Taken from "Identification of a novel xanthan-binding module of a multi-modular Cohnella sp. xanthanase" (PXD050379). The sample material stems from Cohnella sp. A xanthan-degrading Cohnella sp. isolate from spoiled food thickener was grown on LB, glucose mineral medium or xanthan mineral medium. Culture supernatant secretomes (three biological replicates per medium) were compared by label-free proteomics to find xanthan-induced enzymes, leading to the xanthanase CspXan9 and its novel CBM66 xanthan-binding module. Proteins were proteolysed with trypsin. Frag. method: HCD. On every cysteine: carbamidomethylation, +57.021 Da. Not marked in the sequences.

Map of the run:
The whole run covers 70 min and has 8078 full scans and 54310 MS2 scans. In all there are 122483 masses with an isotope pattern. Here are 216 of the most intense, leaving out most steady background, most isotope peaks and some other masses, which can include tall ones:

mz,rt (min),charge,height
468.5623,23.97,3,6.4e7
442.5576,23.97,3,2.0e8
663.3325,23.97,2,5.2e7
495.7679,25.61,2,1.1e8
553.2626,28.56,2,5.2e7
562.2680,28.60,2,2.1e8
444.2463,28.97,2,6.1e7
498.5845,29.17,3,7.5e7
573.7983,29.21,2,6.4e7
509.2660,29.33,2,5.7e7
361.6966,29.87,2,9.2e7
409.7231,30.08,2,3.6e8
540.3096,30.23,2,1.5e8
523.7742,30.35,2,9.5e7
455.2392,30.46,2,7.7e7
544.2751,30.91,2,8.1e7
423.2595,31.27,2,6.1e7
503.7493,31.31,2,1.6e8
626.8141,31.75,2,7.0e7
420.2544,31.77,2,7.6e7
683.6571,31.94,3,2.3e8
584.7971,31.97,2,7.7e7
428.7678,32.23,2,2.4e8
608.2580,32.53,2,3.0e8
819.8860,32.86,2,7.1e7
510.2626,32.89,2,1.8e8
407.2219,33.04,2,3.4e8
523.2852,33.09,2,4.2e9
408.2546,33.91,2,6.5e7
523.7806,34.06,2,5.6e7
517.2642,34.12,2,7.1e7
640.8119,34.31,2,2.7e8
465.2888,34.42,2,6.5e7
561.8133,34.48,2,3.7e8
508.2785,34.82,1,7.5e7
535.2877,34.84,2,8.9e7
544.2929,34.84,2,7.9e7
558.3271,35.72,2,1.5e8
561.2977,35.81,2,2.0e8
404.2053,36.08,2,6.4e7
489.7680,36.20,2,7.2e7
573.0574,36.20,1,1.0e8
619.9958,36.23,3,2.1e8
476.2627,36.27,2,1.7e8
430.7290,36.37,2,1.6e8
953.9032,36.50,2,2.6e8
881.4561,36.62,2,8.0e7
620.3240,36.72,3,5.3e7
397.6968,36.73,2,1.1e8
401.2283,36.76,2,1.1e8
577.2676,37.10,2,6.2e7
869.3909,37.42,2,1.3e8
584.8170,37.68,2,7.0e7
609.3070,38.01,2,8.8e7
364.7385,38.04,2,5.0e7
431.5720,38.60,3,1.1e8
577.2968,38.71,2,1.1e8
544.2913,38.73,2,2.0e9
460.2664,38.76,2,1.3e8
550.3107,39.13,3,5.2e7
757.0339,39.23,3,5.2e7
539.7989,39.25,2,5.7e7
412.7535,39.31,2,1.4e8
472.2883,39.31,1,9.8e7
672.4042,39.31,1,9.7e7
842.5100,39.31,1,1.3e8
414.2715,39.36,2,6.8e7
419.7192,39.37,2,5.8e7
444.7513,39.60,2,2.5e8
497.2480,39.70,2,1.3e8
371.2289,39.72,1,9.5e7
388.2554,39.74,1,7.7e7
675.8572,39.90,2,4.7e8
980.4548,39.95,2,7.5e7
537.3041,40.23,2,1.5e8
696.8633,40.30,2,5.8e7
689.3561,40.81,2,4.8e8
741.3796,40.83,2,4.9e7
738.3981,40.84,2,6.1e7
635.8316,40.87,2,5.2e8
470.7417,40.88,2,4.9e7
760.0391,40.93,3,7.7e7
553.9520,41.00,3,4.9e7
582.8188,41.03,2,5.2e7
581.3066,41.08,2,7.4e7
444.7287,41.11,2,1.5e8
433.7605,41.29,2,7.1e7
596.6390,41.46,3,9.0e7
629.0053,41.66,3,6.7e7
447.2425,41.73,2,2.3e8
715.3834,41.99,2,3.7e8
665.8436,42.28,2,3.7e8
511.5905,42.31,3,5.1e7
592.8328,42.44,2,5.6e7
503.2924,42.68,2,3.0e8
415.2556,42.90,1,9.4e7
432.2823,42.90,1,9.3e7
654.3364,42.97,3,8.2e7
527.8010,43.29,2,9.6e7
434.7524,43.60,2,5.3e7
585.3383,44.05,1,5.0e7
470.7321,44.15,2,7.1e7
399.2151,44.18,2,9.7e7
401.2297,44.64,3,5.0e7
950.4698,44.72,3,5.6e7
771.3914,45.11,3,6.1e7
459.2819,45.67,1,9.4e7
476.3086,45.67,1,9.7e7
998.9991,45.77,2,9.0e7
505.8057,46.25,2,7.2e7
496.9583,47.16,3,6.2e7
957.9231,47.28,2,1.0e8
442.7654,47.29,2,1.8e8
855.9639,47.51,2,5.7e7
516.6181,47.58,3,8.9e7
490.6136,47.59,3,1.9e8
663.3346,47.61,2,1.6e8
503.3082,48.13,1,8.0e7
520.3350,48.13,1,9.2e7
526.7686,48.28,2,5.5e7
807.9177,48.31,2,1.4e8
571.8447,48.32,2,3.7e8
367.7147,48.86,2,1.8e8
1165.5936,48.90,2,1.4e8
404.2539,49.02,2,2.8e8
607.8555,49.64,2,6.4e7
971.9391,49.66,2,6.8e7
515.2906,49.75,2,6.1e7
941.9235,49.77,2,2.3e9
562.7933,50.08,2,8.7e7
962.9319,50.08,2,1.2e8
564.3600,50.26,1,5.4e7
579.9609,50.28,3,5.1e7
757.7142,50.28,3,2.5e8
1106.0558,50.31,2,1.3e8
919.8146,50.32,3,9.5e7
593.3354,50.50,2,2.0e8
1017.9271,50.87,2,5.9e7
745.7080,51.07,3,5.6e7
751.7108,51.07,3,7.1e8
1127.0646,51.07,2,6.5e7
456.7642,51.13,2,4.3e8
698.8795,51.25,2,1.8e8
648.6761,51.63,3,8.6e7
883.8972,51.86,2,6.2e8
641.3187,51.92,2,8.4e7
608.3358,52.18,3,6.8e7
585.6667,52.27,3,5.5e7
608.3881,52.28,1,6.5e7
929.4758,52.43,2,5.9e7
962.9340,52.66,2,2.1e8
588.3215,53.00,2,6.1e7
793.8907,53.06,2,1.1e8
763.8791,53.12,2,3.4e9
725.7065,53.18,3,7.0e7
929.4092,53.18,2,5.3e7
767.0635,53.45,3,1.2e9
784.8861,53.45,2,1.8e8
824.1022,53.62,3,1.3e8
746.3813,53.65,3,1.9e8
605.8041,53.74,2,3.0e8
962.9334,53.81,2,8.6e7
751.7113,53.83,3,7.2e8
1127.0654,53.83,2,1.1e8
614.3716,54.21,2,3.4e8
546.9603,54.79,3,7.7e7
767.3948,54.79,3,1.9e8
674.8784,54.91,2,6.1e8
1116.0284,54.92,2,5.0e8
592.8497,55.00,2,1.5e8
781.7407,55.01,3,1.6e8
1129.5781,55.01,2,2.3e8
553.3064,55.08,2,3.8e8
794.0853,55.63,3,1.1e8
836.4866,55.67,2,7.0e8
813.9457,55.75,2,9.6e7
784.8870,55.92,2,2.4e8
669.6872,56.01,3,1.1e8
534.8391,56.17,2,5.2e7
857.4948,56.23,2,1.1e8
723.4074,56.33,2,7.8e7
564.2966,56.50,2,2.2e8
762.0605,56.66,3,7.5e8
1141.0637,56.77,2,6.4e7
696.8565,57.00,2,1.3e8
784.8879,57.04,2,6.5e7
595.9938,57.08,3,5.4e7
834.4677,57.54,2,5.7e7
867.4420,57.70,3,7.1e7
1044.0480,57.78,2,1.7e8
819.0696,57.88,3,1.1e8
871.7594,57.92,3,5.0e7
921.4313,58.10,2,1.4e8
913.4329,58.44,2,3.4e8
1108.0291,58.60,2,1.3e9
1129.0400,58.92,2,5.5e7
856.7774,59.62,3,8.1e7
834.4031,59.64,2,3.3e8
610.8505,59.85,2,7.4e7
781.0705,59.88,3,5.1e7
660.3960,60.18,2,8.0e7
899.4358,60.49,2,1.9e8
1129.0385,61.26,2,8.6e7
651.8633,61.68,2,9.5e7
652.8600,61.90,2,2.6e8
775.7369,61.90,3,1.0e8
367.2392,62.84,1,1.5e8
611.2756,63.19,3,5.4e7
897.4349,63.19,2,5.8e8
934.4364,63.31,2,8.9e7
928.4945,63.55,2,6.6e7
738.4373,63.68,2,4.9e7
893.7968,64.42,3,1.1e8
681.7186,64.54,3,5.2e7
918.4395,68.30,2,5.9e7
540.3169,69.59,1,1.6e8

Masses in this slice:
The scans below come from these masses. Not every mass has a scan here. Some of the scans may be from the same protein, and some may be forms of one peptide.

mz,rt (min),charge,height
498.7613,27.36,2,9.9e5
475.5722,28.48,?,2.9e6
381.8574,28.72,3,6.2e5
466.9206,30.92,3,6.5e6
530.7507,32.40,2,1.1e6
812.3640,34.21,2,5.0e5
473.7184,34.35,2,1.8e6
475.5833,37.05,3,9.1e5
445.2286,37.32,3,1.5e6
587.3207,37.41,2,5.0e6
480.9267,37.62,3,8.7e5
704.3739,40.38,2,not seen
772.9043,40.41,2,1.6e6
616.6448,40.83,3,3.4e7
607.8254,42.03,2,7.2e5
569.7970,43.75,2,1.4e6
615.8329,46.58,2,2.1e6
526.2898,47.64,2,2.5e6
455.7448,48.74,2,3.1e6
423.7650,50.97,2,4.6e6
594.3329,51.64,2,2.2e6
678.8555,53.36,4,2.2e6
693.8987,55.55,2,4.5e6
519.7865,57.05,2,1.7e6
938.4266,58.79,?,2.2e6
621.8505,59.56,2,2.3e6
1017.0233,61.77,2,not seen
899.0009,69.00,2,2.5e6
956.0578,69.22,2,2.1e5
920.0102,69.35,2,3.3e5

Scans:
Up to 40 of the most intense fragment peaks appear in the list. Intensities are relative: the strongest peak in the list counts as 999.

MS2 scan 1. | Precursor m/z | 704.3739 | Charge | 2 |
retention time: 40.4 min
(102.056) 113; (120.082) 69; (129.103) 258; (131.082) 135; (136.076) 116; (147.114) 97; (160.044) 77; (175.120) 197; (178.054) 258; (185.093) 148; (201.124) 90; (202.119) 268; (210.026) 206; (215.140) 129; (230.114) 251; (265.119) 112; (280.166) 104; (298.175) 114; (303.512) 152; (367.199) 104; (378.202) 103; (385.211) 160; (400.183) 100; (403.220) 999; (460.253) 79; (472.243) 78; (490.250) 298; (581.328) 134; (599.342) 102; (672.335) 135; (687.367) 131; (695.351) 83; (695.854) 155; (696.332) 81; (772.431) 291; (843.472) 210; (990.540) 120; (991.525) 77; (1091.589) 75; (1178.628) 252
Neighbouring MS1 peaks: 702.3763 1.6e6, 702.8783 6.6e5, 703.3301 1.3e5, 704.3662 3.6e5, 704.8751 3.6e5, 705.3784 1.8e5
Peak identities: {"Imm-E": 102.056, "Imm-Y": 136.076, "y1": 175.120, "b2": 265.119, "b3": 378.202, "y4": 460.253, "y6": 672.335, "prec-NH3²⁺": 695.854}
Peptide call: TYLMVKPDGVER
Confidence: fairly confident
Competing matches: none in contention

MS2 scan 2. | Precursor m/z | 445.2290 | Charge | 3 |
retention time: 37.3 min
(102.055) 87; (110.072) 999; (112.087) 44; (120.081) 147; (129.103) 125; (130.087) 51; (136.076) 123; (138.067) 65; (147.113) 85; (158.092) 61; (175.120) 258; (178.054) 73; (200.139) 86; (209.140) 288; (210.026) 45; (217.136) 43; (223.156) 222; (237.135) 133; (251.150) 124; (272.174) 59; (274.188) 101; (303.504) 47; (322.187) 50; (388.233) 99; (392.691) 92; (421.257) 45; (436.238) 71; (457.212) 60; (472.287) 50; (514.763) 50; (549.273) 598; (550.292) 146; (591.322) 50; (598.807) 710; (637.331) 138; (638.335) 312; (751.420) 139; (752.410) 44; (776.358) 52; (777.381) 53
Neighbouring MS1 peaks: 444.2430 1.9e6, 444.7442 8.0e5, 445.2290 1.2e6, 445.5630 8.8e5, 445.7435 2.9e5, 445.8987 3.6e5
Peak identities: {"Imm-E": 102.055, "Imm-H": 110.072, "Imm-R-NH3": 112.087, "Imm-F": 120.081, "y1-NH3": 158.092, "y1": 175.120, "a2": 209.140, "b2": 237.135, "y2": 322.187, "b6²⁺": 392.691, "y3": 421.257, "b7²⁺": 457.212, "y8²⁺": 549.273, "y9²⁺": 598.807, "y6-H2O": 776.358}
Peptide call: HVFREDEVFR
Confidence: confident
Competing matches: none in contention

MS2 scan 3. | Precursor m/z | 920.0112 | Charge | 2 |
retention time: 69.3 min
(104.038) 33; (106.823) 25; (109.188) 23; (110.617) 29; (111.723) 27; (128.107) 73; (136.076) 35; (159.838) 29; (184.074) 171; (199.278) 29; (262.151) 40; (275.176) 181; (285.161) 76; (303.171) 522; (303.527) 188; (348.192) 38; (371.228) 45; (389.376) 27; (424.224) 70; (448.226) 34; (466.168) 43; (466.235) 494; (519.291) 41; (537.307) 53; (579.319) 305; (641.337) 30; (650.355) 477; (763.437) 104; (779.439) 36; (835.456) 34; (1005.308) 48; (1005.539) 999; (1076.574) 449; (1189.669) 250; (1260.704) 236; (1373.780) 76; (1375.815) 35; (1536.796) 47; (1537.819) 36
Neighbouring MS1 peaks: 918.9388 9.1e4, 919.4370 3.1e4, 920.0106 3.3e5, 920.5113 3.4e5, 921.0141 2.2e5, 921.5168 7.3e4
Peak identities: {"a1": 128.107, "Imm-Y": 136.076, "y2": 262.151, "a2": 275.176, "b2-H2O": 285.161, "b2": 303.171, "YLA internal": 348.192, "FYL internal": 424.224, "b3-H2O": 448.226, "b3": 466.235, "y5": 519.291, "b4": 579.319, "b5": 650.355, "b6": 763.437, "y7": 779.439, "y9": 1005.539, "y10": 1076.574, "y11": 1189.669, "y12": 1260.704, "y13": 1373.780}
Peptide call: (ac)-LFYLALAPELFGTVSR
Confidence: fairly confident
Competing matches: none in contention

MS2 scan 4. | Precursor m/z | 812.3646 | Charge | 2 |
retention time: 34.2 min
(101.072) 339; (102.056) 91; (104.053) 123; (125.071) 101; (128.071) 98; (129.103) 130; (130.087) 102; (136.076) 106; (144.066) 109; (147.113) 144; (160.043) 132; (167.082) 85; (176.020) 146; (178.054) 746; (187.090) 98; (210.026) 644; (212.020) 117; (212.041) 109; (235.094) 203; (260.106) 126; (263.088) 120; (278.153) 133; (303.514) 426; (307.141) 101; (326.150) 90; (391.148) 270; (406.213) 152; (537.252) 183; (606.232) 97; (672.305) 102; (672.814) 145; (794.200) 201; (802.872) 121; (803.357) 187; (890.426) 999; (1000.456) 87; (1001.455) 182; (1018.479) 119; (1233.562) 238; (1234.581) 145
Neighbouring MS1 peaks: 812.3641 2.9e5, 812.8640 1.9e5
Peak identities: {"Imm-Q": 101.072, "Imm-M": 104.053, "y1-H2O": 129.103, "y1-NH3": 130.087, "y1": 147.113, "a2": 235.094, "MQ internal": 260.106, "b2": 263.088, "y2": 278.153, "b3": 391.148, "y4": 406.213, "y5": 537.252, "b5": 606.232, "y12-H2O²⁺": 672.305, "prec-H2O²⁺": 803.357, "y8": 890.426, "y9-NH3": 1001.455, "y9": 1018.479, "y11": 1233.562}
Peptide call: MMQSQQPQQMGAMK
Confidence: confident
Competing matches: none in contention

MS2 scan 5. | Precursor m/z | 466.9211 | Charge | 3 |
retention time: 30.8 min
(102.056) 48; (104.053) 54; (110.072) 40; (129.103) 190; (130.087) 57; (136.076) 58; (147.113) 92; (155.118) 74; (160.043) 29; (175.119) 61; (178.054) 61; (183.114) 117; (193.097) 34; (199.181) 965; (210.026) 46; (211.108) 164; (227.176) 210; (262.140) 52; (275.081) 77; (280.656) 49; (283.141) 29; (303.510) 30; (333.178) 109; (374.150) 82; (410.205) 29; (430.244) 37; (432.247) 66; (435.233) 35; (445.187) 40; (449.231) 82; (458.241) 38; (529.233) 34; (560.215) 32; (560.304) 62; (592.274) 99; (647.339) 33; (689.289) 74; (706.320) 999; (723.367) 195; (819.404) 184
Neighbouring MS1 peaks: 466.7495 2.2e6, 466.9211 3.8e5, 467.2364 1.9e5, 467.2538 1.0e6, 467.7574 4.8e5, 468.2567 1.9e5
Peak identities: {"Imm-E": 102.056, "Imm-M": 104.053, "Imm-H": 110.072, "y1-H2O": 129.103, "y1-NH3": 130.087, "y1": 147.113, "y6²⁺": 280.656, "y6": 560.304, "y7": 647.339}
Peptide call: MKLHELSPATGSK
Confidence: fairly confident
Competing matches: none in contention

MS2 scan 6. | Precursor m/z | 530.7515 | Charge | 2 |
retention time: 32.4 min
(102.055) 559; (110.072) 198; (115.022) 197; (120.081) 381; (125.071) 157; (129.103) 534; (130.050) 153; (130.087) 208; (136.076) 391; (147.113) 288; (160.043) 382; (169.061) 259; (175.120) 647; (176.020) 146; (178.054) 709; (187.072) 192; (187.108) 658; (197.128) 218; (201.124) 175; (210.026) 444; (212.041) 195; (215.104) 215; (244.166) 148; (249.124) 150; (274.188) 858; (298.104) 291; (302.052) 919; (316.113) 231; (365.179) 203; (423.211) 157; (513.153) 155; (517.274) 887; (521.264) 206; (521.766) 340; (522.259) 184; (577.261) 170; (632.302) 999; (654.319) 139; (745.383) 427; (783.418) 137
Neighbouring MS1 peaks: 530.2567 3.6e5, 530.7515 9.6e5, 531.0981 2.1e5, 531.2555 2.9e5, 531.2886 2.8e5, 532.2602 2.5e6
Peak identities: {"a1": 102.055, "b2-H2O": 169.061, "y1": 175.120, "b2": 187.072, "y2": 274.188, "b3-H2O": 298.104, "b3": 316.113, "y5": 517.274, "y6": 632.302, "y7": 745.383}
Peptide call: EGELDGADVR
Confidence: confident
Competing matches: none in contention

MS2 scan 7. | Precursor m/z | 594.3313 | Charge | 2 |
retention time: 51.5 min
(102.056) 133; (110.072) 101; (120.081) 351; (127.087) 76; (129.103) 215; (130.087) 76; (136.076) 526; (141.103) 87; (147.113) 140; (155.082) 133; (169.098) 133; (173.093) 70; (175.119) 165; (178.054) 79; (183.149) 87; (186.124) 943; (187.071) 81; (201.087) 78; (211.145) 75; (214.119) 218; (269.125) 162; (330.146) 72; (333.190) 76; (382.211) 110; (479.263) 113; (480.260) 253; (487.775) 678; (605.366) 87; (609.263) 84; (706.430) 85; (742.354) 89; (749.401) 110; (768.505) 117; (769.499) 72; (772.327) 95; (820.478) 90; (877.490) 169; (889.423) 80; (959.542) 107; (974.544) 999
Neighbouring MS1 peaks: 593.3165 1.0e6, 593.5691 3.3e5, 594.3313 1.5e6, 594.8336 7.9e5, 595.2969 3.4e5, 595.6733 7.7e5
Peak identities: {"Imm-F": 120.081, "PG-CO internal": 127.087, "PG internal": 155.082, "y1": 175.119, "a2": 186.124, "b2": 214.119, "PGN internal": 269.125, "y3": 333.190, "PGNL internal": 382.211, "y9-NH3²⁺": 479.263, "y4": 480.260, "y9²⁺": 487.775, "y6": 706.430, "y7": 820.478, "y8": 877.490, "y9": 974.544}
Peptide call: NVPGNLLFASR
Confidence: confident
Competing matches: none in contention

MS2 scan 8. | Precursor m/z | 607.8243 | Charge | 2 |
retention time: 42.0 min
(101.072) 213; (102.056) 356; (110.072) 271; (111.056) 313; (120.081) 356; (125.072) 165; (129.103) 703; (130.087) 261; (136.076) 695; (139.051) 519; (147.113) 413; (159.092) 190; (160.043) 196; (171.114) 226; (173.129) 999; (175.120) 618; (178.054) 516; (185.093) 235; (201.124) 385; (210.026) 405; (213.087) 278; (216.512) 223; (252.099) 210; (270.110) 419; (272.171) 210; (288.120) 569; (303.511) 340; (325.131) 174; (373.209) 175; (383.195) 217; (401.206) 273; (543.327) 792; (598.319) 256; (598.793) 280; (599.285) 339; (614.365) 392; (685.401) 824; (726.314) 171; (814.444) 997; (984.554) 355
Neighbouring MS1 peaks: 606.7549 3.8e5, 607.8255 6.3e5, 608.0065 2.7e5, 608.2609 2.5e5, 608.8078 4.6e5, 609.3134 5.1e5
Peak identities: {"Imm-E": 102.056, "y1": 175.120, "b2-H2O": 213.087, "b3-H2O": 270.110, "b3": 288.120, "a4": 373.209, "b4-H2O": 383.195, "b4": 401.206, "y5": 543.327, "y6": 614.365, "y7": 685.401, "y8": 814.444, "y10": 984.554}
Peptide call: (ac)-TSGIEAAPGTIR
Confidence: fairly confident
Competing matches: none in contention

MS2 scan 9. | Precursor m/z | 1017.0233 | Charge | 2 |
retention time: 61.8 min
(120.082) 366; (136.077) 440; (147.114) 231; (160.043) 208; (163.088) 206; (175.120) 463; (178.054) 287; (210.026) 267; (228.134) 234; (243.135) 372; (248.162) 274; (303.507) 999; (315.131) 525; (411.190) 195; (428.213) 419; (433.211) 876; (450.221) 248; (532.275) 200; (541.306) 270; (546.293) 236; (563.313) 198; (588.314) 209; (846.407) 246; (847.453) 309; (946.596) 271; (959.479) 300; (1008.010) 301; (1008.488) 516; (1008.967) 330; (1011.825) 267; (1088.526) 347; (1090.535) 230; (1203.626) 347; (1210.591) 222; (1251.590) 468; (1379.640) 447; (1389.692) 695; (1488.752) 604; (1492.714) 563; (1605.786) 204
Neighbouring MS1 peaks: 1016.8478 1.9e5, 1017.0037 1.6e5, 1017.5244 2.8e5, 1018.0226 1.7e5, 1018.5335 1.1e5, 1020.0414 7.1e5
Peak identities: {"Imm-Y": 136.077, "y1": 175.120, "b3": 315.131, "b4-NH3": 411.190, "b4": 428.213, "b5": 541.306, "y5": 588.314, "y7": 846.407, "y8": 959.479, "prec-H2O²⁺": 1008.010, "prec-NH3²⁺": 1008.488, "y9": 1088.526, "y10": 1251.590, "y11": 1379.640, "y12": 1492.714, "y13": 1605.786}
Peptide call: ANELLLQYELEELENGR
Confidence: confident
Competing matches: none in contention
Likely co-fragmented peptide: IEWIVGELQDGNILSDTK (2+), giving y1 147.114, b2 243.135, y2 248.162, y4 450.221, y8 847.453, y10 1090.535, y11 1203.626, y13 1389.692, y14 1488.752

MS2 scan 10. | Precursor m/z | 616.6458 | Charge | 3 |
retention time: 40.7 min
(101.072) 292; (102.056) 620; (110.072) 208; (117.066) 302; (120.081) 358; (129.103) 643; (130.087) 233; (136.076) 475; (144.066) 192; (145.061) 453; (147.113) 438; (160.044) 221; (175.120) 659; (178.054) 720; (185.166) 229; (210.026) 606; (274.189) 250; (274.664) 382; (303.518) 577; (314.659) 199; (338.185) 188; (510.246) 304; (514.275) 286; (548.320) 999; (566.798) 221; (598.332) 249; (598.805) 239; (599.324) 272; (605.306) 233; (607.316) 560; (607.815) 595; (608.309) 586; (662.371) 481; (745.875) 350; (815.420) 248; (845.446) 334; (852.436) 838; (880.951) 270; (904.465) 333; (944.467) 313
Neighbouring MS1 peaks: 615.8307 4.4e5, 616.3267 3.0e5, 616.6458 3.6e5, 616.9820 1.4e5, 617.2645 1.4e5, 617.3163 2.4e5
Peak identities: {"Imm-Q": 101.072, "Imm-E": 102.056, "a2": 117.066, "Imm-F": 120.081, "Imm-Y": 136.076, "b2": 145.061, "y1": 175.120, "y4²⁺": 274.664, "y2": 338.185, "b6": 514.275, "y4": 548.320, "y5": 662.371, "y13²⁺": 745.875, "b9": 815.420, "y16²⁺": 852.436, "y17²⁺": 880.951, "y8": 904.465, "b10": 944.467}
Peptide call: SGGGVRPGFEGGQNPLYR
Confidence: confident
Competing matches: none in contention

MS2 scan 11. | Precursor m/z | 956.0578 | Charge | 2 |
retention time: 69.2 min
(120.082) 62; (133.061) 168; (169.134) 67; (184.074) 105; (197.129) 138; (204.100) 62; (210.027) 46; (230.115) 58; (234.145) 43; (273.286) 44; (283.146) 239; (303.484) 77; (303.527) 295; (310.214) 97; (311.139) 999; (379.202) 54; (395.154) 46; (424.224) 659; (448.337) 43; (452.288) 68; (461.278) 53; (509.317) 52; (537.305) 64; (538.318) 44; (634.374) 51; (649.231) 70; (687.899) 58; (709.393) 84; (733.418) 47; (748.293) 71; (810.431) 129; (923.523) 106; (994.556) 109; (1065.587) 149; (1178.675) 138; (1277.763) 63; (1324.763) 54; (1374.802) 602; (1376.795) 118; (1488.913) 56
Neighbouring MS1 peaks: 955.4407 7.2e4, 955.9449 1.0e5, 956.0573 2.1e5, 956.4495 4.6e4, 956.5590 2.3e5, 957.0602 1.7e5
Peak identities: {"Imm-F": 120.082, "PV-CO internal": 169.134, "PV internal": 197.129, "y2": 234.145, "a2": 283.146, "LPV internal": 310.214, "b2": 311.139, "b3": 424.224, "PVIAA internal": 452.288, "y4": 461.278, "b4": 537.305, "y13²⁺": 687.899, "y6": 709.393, "b6": 733.418, "y7": 810.431, "y8": 923.523, "y9": 994.556, "y10": 1065.587, "y11": 1178.675, "y12": 1277.763, "y13": 1374.802}
Peptide call: FYILPVIAALTTFVQSK
Confidence: confident
Competing matches: none in contention

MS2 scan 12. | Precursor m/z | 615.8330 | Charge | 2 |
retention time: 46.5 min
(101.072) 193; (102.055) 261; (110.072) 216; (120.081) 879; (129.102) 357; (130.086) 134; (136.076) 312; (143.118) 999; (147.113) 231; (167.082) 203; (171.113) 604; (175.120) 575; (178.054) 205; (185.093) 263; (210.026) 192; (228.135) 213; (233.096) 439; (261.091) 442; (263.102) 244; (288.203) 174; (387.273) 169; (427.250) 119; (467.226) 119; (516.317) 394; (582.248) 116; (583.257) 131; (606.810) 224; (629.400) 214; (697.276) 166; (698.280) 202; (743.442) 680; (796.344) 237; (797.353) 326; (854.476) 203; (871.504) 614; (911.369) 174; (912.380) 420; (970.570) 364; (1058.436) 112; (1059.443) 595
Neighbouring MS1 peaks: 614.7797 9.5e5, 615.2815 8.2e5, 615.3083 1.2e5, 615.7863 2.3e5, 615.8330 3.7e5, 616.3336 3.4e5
Peak identities: {"Imm-Q": 101.072, "a1": 102.055, "y1": 175.120, "a2": 233.096, "b2": 261.091, "y2": 288.203, "y3": 387.273, "y7-H2O²⁺": 427.250, "y4": 516.317, "y5": 629.400, "y6": 743.442, "y7-NH3": 854.476, "y7": 871.504, "y8": 970.570}
Peptide call: EMVQNIEVIR
Confidence: confident
Competing matches: none in contention

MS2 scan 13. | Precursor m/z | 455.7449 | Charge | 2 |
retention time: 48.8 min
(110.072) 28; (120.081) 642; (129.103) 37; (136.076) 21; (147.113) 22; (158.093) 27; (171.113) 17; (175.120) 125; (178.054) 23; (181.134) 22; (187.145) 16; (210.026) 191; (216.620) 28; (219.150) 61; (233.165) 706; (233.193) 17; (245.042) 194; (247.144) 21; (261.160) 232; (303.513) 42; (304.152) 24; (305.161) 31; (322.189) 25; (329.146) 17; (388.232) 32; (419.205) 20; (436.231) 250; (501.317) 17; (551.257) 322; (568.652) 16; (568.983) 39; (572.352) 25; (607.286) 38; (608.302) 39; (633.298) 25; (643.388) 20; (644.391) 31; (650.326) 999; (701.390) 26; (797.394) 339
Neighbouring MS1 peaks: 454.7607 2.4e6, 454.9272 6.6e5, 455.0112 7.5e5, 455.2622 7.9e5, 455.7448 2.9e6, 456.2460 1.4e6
Peak identities: {"Imm-F": 120.081, "y1-NH3": 158.093, "y1": 175.120, "FV-CO internal": 219.150, "a2": 233.165, "FV internal": 247.144, "b2": 261.160, "y2-NH3": 305.161, "y2": 322.189, "VDN internal": 329.146, "y3-NH3": 419.205, "y3": 436.231, "y4": 551.257, "y5-NH3": 633.298, "y5": 650.326, "y6": 797.394}
Peptide call: LFVDNFR
Confidence: confident
Competing matches: none in contention

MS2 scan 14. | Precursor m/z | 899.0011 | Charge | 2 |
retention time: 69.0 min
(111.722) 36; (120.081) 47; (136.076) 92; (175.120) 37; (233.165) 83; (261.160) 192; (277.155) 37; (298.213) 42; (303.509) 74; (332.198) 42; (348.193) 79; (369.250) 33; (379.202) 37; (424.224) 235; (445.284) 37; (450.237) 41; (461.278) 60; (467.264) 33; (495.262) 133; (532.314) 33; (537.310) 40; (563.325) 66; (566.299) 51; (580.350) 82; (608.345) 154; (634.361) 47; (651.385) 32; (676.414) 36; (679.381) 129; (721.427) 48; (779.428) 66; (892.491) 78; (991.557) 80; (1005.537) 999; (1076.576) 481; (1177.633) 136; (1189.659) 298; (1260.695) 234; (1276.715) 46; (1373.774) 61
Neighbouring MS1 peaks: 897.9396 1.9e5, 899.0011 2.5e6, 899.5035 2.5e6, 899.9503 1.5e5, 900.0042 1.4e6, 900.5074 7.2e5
Against scan 3, the neutral mass is about 42.02 Da lighter. The peaks in common include that scan's y9, y10, y11, y12 and y13. Moved by the same mass: scan 3's b3 to 424.224, b4 to 537.310, b5 to 608.345, b6 to 721.427.
Peak identities: {"Imm-F": 120.081, "Imm-Y": 136.076, "y1": 175.120, "a2": 233.165, "b2": 261.160, "YL internal": 277.155, "LAL internal": 298.213, "YLA internal": 348.193, "LALA internal": 369.250, "b3": 424.224, "YLAL internal": 461.278, "FYLA internal": 495.262, "b4": 537.310, "a5": 580.350, "b5": 608.345, "b6": 721.427, "y9": 1005.537, "y10": 1076.576, "y11": 1189.659, "y12": 1260.695, "y13": 1373.774}
Peptide call: LFYLALAPELFGTVSR
Confidence: confident
Competing matches: none in contention

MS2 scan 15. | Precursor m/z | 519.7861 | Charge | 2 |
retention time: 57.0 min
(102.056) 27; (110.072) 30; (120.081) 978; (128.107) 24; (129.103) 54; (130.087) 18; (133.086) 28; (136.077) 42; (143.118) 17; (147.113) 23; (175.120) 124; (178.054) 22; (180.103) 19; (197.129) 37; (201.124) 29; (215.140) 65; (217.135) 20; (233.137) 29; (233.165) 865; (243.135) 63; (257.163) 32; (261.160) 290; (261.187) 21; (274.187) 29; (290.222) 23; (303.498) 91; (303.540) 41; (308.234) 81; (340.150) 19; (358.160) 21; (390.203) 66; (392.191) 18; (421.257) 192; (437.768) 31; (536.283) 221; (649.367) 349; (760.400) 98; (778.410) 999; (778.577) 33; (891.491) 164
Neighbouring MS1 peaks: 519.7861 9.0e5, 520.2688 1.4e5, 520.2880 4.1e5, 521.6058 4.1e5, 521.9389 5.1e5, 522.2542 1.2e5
Peak identities: {"Imm-E": 102.056, "Imm-F": 120.081, "y1": 175.120, "LE-CO internal": 215.140, "a2": 233.165, "LE internal": 243.135, "y2-NH3": 257.163, "b2": 261.160, "y2": 274.187, "EID-H2O internal": 340.150, "EID internal": 358.160, "b3": 390.203, "y3": 421.257, "y4": 536.283, "y5": 649.367, "y6-H2O": 760.400, "y6": 778.410, "y7": 891.491}
Peptide call: FLEIDFVR
Confidence: confident
Competing matches: none in contention

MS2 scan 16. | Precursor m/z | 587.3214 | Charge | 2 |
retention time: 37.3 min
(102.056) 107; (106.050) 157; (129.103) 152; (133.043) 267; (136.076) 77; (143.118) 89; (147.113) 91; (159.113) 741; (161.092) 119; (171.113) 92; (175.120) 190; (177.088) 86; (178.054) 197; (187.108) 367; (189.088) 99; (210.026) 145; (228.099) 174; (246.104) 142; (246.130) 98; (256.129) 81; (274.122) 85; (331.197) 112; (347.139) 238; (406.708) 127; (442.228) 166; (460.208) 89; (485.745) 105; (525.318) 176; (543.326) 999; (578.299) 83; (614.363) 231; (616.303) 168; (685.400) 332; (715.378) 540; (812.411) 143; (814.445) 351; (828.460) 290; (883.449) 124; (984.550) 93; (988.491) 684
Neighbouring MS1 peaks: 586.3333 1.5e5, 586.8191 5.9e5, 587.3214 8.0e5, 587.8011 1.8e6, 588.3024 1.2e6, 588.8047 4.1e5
Peak identities: {"Imm-E": 102.056, "a2": 161.092, "y1": 175.120, "b2": 189.088, "b3-H2O": 228.099, "PGT internal": 256.129, "y5-H2O": 525.318, "y5": 543.326, "y6": 614.363, "y7": 685.400, "y8": 814.445, "y10": 984.550}
Peptide call: TSGIEAAPGTIR isolated at M+1
Confidence: confident
Competing matches: none in contention

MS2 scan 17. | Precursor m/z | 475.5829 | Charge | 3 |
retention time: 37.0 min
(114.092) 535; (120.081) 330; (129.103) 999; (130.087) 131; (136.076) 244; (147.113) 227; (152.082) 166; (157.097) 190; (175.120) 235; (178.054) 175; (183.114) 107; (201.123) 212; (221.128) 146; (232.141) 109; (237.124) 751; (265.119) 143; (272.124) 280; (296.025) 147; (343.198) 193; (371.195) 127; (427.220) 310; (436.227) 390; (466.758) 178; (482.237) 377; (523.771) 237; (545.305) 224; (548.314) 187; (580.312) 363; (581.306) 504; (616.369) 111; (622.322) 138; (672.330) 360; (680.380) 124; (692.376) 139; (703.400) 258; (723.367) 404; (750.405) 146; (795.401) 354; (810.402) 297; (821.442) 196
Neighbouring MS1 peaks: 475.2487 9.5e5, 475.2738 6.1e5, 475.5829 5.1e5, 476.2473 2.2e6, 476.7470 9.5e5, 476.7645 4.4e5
Peak identities: {"Imm-Y": 136.076, "y1": 175.120, "a2": 237.124, "b2": 265.119, "DGV internal": 272.124, "y9²⁺": 523.771, "y10-CH4SO²⁺": 548.314, "y10²⁺": 580.312, "y6": 672.330}
Peptide call: TYLM(ox)VKPDGVER isolated at M+1
Confidence: leaning
Competing matches: none in contention

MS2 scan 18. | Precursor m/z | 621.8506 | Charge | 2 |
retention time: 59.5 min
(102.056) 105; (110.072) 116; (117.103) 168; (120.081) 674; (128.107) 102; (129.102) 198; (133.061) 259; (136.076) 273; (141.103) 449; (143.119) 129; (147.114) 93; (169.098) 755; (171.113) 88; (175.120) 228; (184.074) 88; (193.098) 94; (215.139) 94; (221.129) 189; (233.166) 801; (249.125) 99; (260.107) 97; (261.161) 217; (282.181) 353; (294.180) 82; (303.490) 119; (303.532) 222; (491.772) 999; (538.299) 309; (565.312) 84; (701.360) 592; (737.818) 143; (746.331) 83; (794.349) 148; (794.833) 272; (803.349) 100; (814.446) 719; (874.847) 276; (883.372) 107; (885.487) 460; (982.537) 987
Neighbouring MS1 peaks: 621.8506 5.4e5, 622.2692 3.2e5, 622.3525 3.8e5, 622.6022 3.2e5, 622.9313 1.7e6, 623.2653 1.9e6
Peak identities: {"Imm-F": 120.081, "Imm-Y": 136.076, "PA-CO internal": 141.103, "PA internal": 169.098, "y1": 175.120, "a2": 233.166, "b2": 261.161, "PAL internal": 282.181, "y8²⁺": 491.772, "y4": 538.299, "y9²⁺": 565.312, "y5": 701.360, "y6": 814.446, "y7": 885.487, "y8": 982.537}
Peptide call: LFPALYSLYR
Confidence: confident
Competing matches: none in contention

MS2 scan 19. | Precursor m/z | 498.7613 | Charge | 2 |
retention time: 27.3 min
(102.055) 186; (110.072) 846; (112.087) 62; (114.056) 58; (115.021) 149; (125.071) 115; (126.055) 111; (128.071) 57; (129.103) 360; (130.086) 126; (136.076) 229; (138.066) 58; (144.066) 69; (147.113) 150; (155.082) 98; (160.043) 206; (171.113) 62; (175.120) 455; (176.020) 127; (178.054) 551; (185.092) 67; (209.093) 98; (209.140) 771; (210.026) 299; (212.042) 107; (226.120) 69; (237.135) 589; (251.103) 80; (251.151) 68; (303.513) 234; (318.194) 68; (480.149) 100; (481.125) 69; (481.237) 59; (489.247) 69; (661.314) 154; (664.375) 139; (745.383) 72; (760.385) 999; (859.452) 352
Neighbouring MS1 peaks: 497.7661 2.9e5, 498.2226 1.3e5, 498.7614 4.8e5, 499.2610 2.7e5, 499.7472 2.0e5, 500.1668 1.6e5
Peak identities: {"Imm-E": 102.055, "Imm-H": 110.072, "Imm-R-NH3": 112.087, "y1": 175.120, "a2": 209.140, "b2": 237.135, "b3-H2O": 318.194, "y5": 661.314, "y6": 760.385, "y7": 859.452}
Peptide call: HVVEEIDR
Confidence: confident
Competing matches: none in contention

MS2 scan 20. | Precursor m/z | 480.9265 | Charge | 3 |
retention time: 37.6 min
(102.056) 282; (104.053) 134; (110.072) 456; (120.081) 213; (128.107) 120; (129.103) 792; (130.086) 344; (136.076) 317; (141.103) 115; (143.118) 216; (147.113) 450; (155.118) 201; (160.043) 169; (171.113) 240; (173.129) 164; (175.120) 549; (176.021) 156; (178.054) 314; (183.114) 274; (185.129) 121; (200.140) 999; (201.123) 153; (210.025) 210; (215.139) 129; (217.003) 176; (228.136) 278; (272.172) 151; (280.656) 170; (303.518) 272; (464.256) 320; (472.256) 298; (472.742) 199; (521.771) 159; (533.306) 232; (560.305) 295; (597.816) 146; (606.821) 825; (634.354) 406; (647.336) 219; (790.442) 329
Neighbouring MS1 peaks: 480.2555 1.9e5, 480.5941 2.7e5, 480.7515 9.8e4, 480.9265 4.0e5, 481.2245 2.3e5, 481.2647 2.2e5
Relative to scan 5, the neutral mass is about 42.02 Da heavier. The peaks in common include that scan's y1, y6, y6²⁺ and y7.
Peak identities: {"Imm-E": 102.056, "Imm-M": 104.053, "Imm-H": 110.072, "y1-H2O": 129.103, "y1-NH3": 130.086, "y1": 147.113, "y6²⁺": 280.656, "y6": 560.305, "y12²⁺": 634.354, "y7": 647.336}
Peptide call: (ac)-MKLHELSPATGSK
Confidence: fairly confident
Competing matches: none in contention

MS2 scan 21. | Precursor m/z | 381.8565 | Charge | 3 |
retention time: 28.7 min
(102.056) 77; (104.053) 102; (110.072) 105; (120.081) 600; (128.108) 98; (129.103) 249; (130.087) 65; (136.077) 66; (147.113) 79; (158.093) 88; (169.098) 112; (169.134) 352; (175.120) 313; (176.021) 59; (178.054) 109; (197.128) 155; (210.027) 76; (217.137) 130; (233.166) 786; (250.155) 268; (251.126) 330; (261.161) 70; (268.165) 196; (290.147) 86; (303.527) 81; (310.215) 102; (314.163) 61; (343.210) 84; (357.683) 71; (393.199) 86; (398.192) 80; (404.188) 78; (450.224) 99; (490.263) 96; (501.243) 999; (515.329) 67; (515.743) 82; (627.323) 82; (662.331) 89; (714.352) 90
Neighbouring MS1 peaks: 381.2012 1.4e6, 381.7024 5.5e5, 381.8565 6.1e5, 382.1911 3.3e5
Peak identities: {"Imm-M": 104.053, "Imm-H": 110.072, "y1-NH3": 158.093, "y1": 175.120, "a2": 217.137, "y5²⁺": 314.163, "y6²⁺": 357.683, "y7²⁺": 393.199, "y8²⁺": 450.224, "y4": 490.263, "y9²⁺": 515.743, "y5": 627.323, "y6": 714.352}
Peptide call: LMNASHDSLR
Confidence: confident
Competing matches: none in contention

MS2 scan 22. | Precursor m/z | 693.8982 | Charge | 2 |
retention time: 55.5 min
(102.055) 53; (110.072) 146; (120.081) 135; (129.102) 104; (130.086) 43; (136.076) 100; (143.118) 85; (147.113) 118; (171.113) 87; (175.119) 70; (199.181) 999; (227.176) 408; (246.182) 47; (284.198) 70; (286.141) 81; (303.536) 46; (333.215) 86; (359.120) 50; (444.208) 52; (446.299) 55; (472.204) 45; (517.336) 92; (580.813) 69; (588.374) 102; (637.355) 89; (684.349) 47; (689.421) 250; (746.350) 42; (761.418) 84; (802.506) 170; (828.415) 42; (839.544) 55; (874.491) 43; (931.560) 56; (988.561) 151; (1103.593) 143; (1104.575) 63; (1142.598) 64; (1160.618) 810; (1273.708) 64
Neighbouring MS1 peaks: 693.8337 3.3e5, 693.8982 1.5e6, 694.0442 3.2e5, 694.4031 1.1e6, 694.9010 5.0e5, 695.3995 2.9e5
Peak identities: {"Imm-E": 102.055, "y1-H2O": 129.102, "y1-NH3": 130.086, "LG-CO internal": 143.118, "y1": 147.113, "LG internal": 171.113, "a2": 199.181, "b2": 227.176, "y2": 246.182, "b3": 284.198, "LGN(deam) internal": 286.141, "y3": 333.215, "GN(deam)GE internal": 359.120, "y4": 446.299, "y5": 517.336, "y12²⁺": 580.813, "y6": 588.374, "y13²⁺": 637.355, "y7": 689.421, "y8": 802.506, "y11": 1103.593, "y12": 1160.618, "y13": 1273.708}
Peptide call: ILGN(deam)GELTAAISVK
Confidence: confident
Competing matches: none in contention

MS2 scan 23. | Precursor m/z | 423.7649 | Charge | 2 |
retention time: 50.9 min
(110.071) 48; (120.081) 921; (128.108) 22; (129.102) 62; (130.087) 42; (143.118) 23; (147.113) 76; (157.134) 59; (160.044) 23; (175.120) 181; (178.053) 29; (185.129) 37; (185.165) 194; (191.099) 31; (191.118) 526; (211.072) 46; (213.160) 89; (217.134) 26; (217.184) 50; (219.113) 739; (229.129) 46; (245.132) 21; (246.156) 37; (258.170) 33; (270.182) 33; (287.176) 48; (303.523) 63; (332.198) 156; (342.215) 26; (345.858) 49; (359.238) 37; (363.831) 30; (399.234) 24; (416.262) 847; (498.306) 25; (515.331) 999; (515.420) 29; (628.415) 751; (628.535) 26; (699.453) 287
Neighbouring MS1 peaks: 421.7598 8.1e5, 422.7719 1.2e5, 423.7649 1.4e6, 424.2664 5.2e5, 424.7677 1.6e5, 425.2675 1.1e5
Peak identities: {"Imm-F": 120.081, "AI-CO internal": 157.134, "y1": 175.120, "AI internal": 185.129, "IV-CO internal": 185.165, "a2": 191.118, "IV internal": 213.160, "b2": 219.113, "y2-NH3": 229.129, "y2": 246.156, "y5²⁺": 258.170, "IVG internal": 270.182, "b3": 332.198, "y3-NH3": 342.215, "y3": 359.238, "y4-NH3": 399.234, "y4": 416.262, "y5-NH3": 498.306, "y5": 515.331, "y6": 628.415, "y7": 699.453}
Peptide call: FAIVGLAR
Confidence: confident
Competing matches: none in contention

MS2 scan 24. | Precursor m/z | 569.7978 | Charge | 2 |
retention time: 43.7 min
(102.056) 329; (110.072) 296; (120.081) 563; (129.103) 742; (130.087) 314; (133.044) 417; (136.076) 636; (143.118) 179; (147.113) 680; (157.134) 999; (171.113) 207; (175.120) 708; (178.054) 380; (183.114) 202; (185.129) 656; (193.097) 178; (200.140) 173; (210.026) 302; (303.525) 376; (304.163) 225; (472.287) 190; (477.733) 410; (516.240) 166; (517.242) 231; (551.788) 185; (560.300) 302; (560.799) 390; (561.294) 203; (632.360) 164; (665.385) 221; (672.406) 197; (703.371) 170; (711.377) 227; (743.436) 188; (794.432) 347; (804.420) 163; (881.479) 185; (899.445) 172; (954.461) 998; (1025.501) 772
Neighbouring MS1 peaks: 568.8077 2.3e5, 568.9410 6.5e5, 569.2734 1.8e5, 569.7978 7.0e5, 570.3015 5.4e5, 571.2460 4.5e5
Peak identities: {"Imm-E": 102.056, "y1-H2O": 129.103, "y1-NH3": 130.087, "Imm-C(cam)": 133.044, "Imm-Y": 136.076, "y1": 147.113, "a2": 157.134, "b2": 185.129, "y7²⁺": 477.733, "y5": 665.385, "y6": 794.432, "y7": 954.461, "y8": 1025.501}
Peptide call: IACEEYLIK
Confidence: confident
Competing matches: none in contention

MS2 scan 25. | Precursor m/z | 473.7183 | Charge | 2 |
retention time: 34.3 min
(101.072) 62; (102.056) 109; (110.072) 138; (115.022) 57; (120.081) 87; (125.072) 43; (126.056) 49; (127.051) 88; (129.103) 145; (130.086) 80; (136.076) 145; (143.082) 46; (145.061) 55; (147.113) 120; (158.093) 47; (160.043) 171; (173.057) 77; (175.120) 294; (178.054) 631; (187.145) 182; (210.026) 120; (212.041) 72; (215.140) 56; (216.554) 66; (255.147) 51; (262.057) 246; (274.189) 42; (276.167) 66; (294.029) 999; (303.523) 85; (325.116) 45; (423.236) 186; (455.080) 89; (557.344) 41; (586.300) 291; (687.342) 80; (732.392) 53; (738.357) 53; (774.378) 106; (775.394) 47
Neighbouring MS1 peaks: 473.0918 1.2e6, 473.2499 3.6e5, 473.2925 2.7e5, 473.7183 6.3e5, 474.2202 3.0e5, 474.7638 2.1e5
Peak identities: {"Imm-F": 120.081, "Imm-Y": 136.076, "a2": 145.061, "y1-NH3": 158.093, "b2": 173.057, "y1": 175.120, "y2": 276.167, "y3": 423.236, "y4": 586.300, "y5": 687.342, "y6": 774.378}
Peptide call: GDSTYFTR
Confidence: confident
Competing matches: none in contention

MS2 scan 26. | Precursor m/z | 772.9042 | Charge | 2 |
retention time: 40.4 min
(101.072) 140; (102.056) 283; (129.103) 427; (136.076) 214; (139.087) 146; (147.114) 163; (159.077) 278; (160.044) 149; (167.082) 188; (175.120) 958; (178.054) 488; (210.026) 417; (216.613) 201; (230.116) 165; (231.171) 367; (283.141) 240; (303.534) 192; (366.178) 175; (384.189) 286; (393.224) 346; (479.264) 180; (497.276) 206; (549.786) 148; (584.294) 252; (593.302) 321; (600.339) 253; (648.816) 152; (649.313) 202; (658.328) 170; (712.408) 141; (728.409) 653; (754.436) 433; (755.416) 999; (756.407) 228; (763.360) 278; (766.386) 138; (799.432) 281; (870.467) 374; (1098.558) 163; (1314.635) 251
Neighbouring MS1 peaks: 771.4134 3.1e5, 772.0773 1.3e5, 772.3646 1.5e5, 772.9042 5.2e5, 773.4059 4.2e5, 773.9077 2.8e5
Peak identities: {"Imm-Q": 101.072, "Imm-E": 102.056, "b2": 159.077, "b3": 230.116, "y2": 231.171, "b12²⁺": 549.786, "b13-H2O²⁺": 584.294, "b13²⁺": 593.302, "b6": 600.339, "b14-H2O²⁺": 648.816, "b14-NH3²⁺": 649.313, "b7": 728.409, "b8": 799.432, "b9": 870.467, "b12": 1098.558, "b14": 1314.635}
Peptide call: SAAEKIQAAGGNSEVI
Confidence: confident
Competing matches: none in contention

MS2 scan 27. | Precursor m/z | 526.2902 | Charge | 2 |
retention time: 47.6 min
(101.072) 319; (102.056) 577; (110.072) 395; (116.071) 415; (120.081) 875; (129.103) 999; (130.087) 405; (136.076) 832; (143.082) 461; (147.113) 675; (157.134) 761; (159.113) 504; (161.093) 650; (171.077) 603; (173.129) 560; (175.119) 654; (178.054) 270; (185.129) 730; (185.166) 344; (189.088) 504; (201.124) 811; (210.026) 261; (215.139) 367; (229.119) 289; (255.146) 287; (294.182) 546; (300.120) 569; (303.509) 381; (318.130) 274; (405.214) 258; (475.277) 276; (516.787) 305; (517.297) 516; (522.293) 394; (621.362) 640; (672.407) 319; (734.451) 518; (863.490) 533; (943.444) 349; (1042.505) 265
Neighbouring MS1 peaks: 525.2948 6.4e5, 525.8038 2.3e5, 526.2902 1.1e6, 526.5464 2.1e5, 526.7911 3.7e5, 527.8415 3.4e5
Peak identities: {"Imm-E": 102.056, "Imm-F": 120.081, "y1-H2O": 129.103, "y1-NH3": 130.087, "y1": 147.113, "a2": 161.093, "b2-H2O": 171.077, "b2": 189.088, "y2": 294.182, "b3-H2O": 300.120, "b3": 318.130, "y3-H2O": 405.214, "y4": 522.293, "y5": 621.362, "y6": 734.451, "y7": 863.490}
Peptide call: STEIVVEFK
Confidence: confident
Competing matches: none in contention

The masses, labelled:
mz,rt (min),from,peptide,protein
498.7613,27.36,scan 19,HVVEEIDR,galK
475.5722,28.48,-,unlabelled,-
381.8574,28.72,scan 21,LMNASHDSLR,galK
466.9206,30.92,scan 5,MKLHELSPATGSK,rplO
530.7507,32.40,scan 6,EGELDGADVR,HAD family hydrolase (A0ABT6TDB0)
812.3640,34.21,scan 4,MMQSQQPQQMGAMK,YidC/Oxa1 family membrane protein insertase (A0ABT6TRJ2)
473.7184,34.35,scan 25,GDSTYFTR,zwf
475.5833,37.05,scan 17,TYLM(ox)VKPDGVER isolated at M+1 (uncertain),"ndk, if the peptide is right"
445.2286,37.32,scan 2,HVFREDEVFR,zwf
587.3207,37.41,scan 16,TSGIEAAPGTIR isolated at M+1,ndk
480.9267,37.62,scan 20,(ac)-MKLHELSPATGSK,rplO
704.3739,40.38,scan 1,TYLMVKPDGVER,ndk
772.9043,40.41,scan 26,SAAEKIQAAGGNSEVI,rplO
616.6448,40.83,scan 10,SGGGVRPGFEGGQNPLYR,rplO
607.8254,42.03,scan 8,(ac)-TSGIEAAPGTIR,ndk
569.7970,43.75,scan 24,IACEEYLIK,Nucleoside-diphosphate-sugar epimerase (A0A3D9IMM2)
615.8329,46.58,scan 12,EMVQNIEVIR,zwf
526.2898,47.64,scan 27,STEIVVEFK,zwf
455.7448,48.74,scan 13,LFVDNFR,zwf
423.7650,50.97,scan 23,FAIVGLAR,zwf
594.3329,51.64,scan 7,NVPGNLLFASR,zwf
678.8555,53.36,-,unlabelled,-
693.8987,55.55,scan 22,ILGN(deam)GELTAAISVK,rplO
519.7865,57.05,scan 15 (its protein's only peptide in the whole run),FLEIDFVR,Dabb family protein (A0ABT6TL76) (rests on one peptide)
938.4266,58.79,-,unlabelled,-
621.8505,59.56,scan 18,LFPALYSLYR,zwf
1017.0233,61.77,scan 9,ANELLLQYELEELENGR,HAD family hydrolase (A0ABT6TDB0)
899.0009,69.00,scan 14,LFYLALAPELFGTVSR,zwf
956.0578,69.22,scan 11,FYILPVIAALTTFVQSK,YidC/Oxa1 family membrane protein insertase (A0ABT6TRJ2)
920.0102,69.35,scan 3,(ac)-LFYLALAPELFGTVSR,zwf

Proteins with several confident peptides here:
- Scans 1, 8 and 16: 2 peptides of Nucleoside diphosphate kinase (ndk, A0ABT6TGQ2, Cohnella hashimotonis). These scans cover residues 4-15 and 91-102 of its 147 residues. Scan 17 may belong here too.
- Scans 2, 3, 7, 12, 13, 14, 18, 23, 25 and 27: 9 peptides of Glucose-6-phosphate 1-dehydrogenase (zwf, A0ABT6TML4, Cohnella hashimotonis). These scans cover residues 30-39, 47-54, 125-140, 178-187, 195-204, 335-341, 359-378 and 442-449 of its 517 residues.
- Scans 4 and 11: 2 peptides of YidC/Oxa1 family membrane protein insertase (KB449_31300, A0ABT6TRJ2, Cohnella hashimotonis). These scans cover residues 157-187 of its 267 residues.
- Scans 5, 10, 20, 22 and 26: 4 peptides of Large ribosomal subunit protein uL15 (rplO, A0ABT6T9G5, Cohnella hashimotonis). These scans cover residues 1-13, 42-59, 112-125 and 132-147 of its 147 residues.
- Scans 6 and 9: 2 peptides of HAD family hydrolase (KB449_07510, A0ABT6TDB0, Cohnella hashimotonis). These scans cover residues 79-95 and 201-210 of its 226 residues.
- Scans 19 and 21: 2 peptides of Galactokinase (galK, A0ABT6TLG4, Cohnella hashimotonis). These scans cover residues 275-282 and 301-310 of its 393 residues.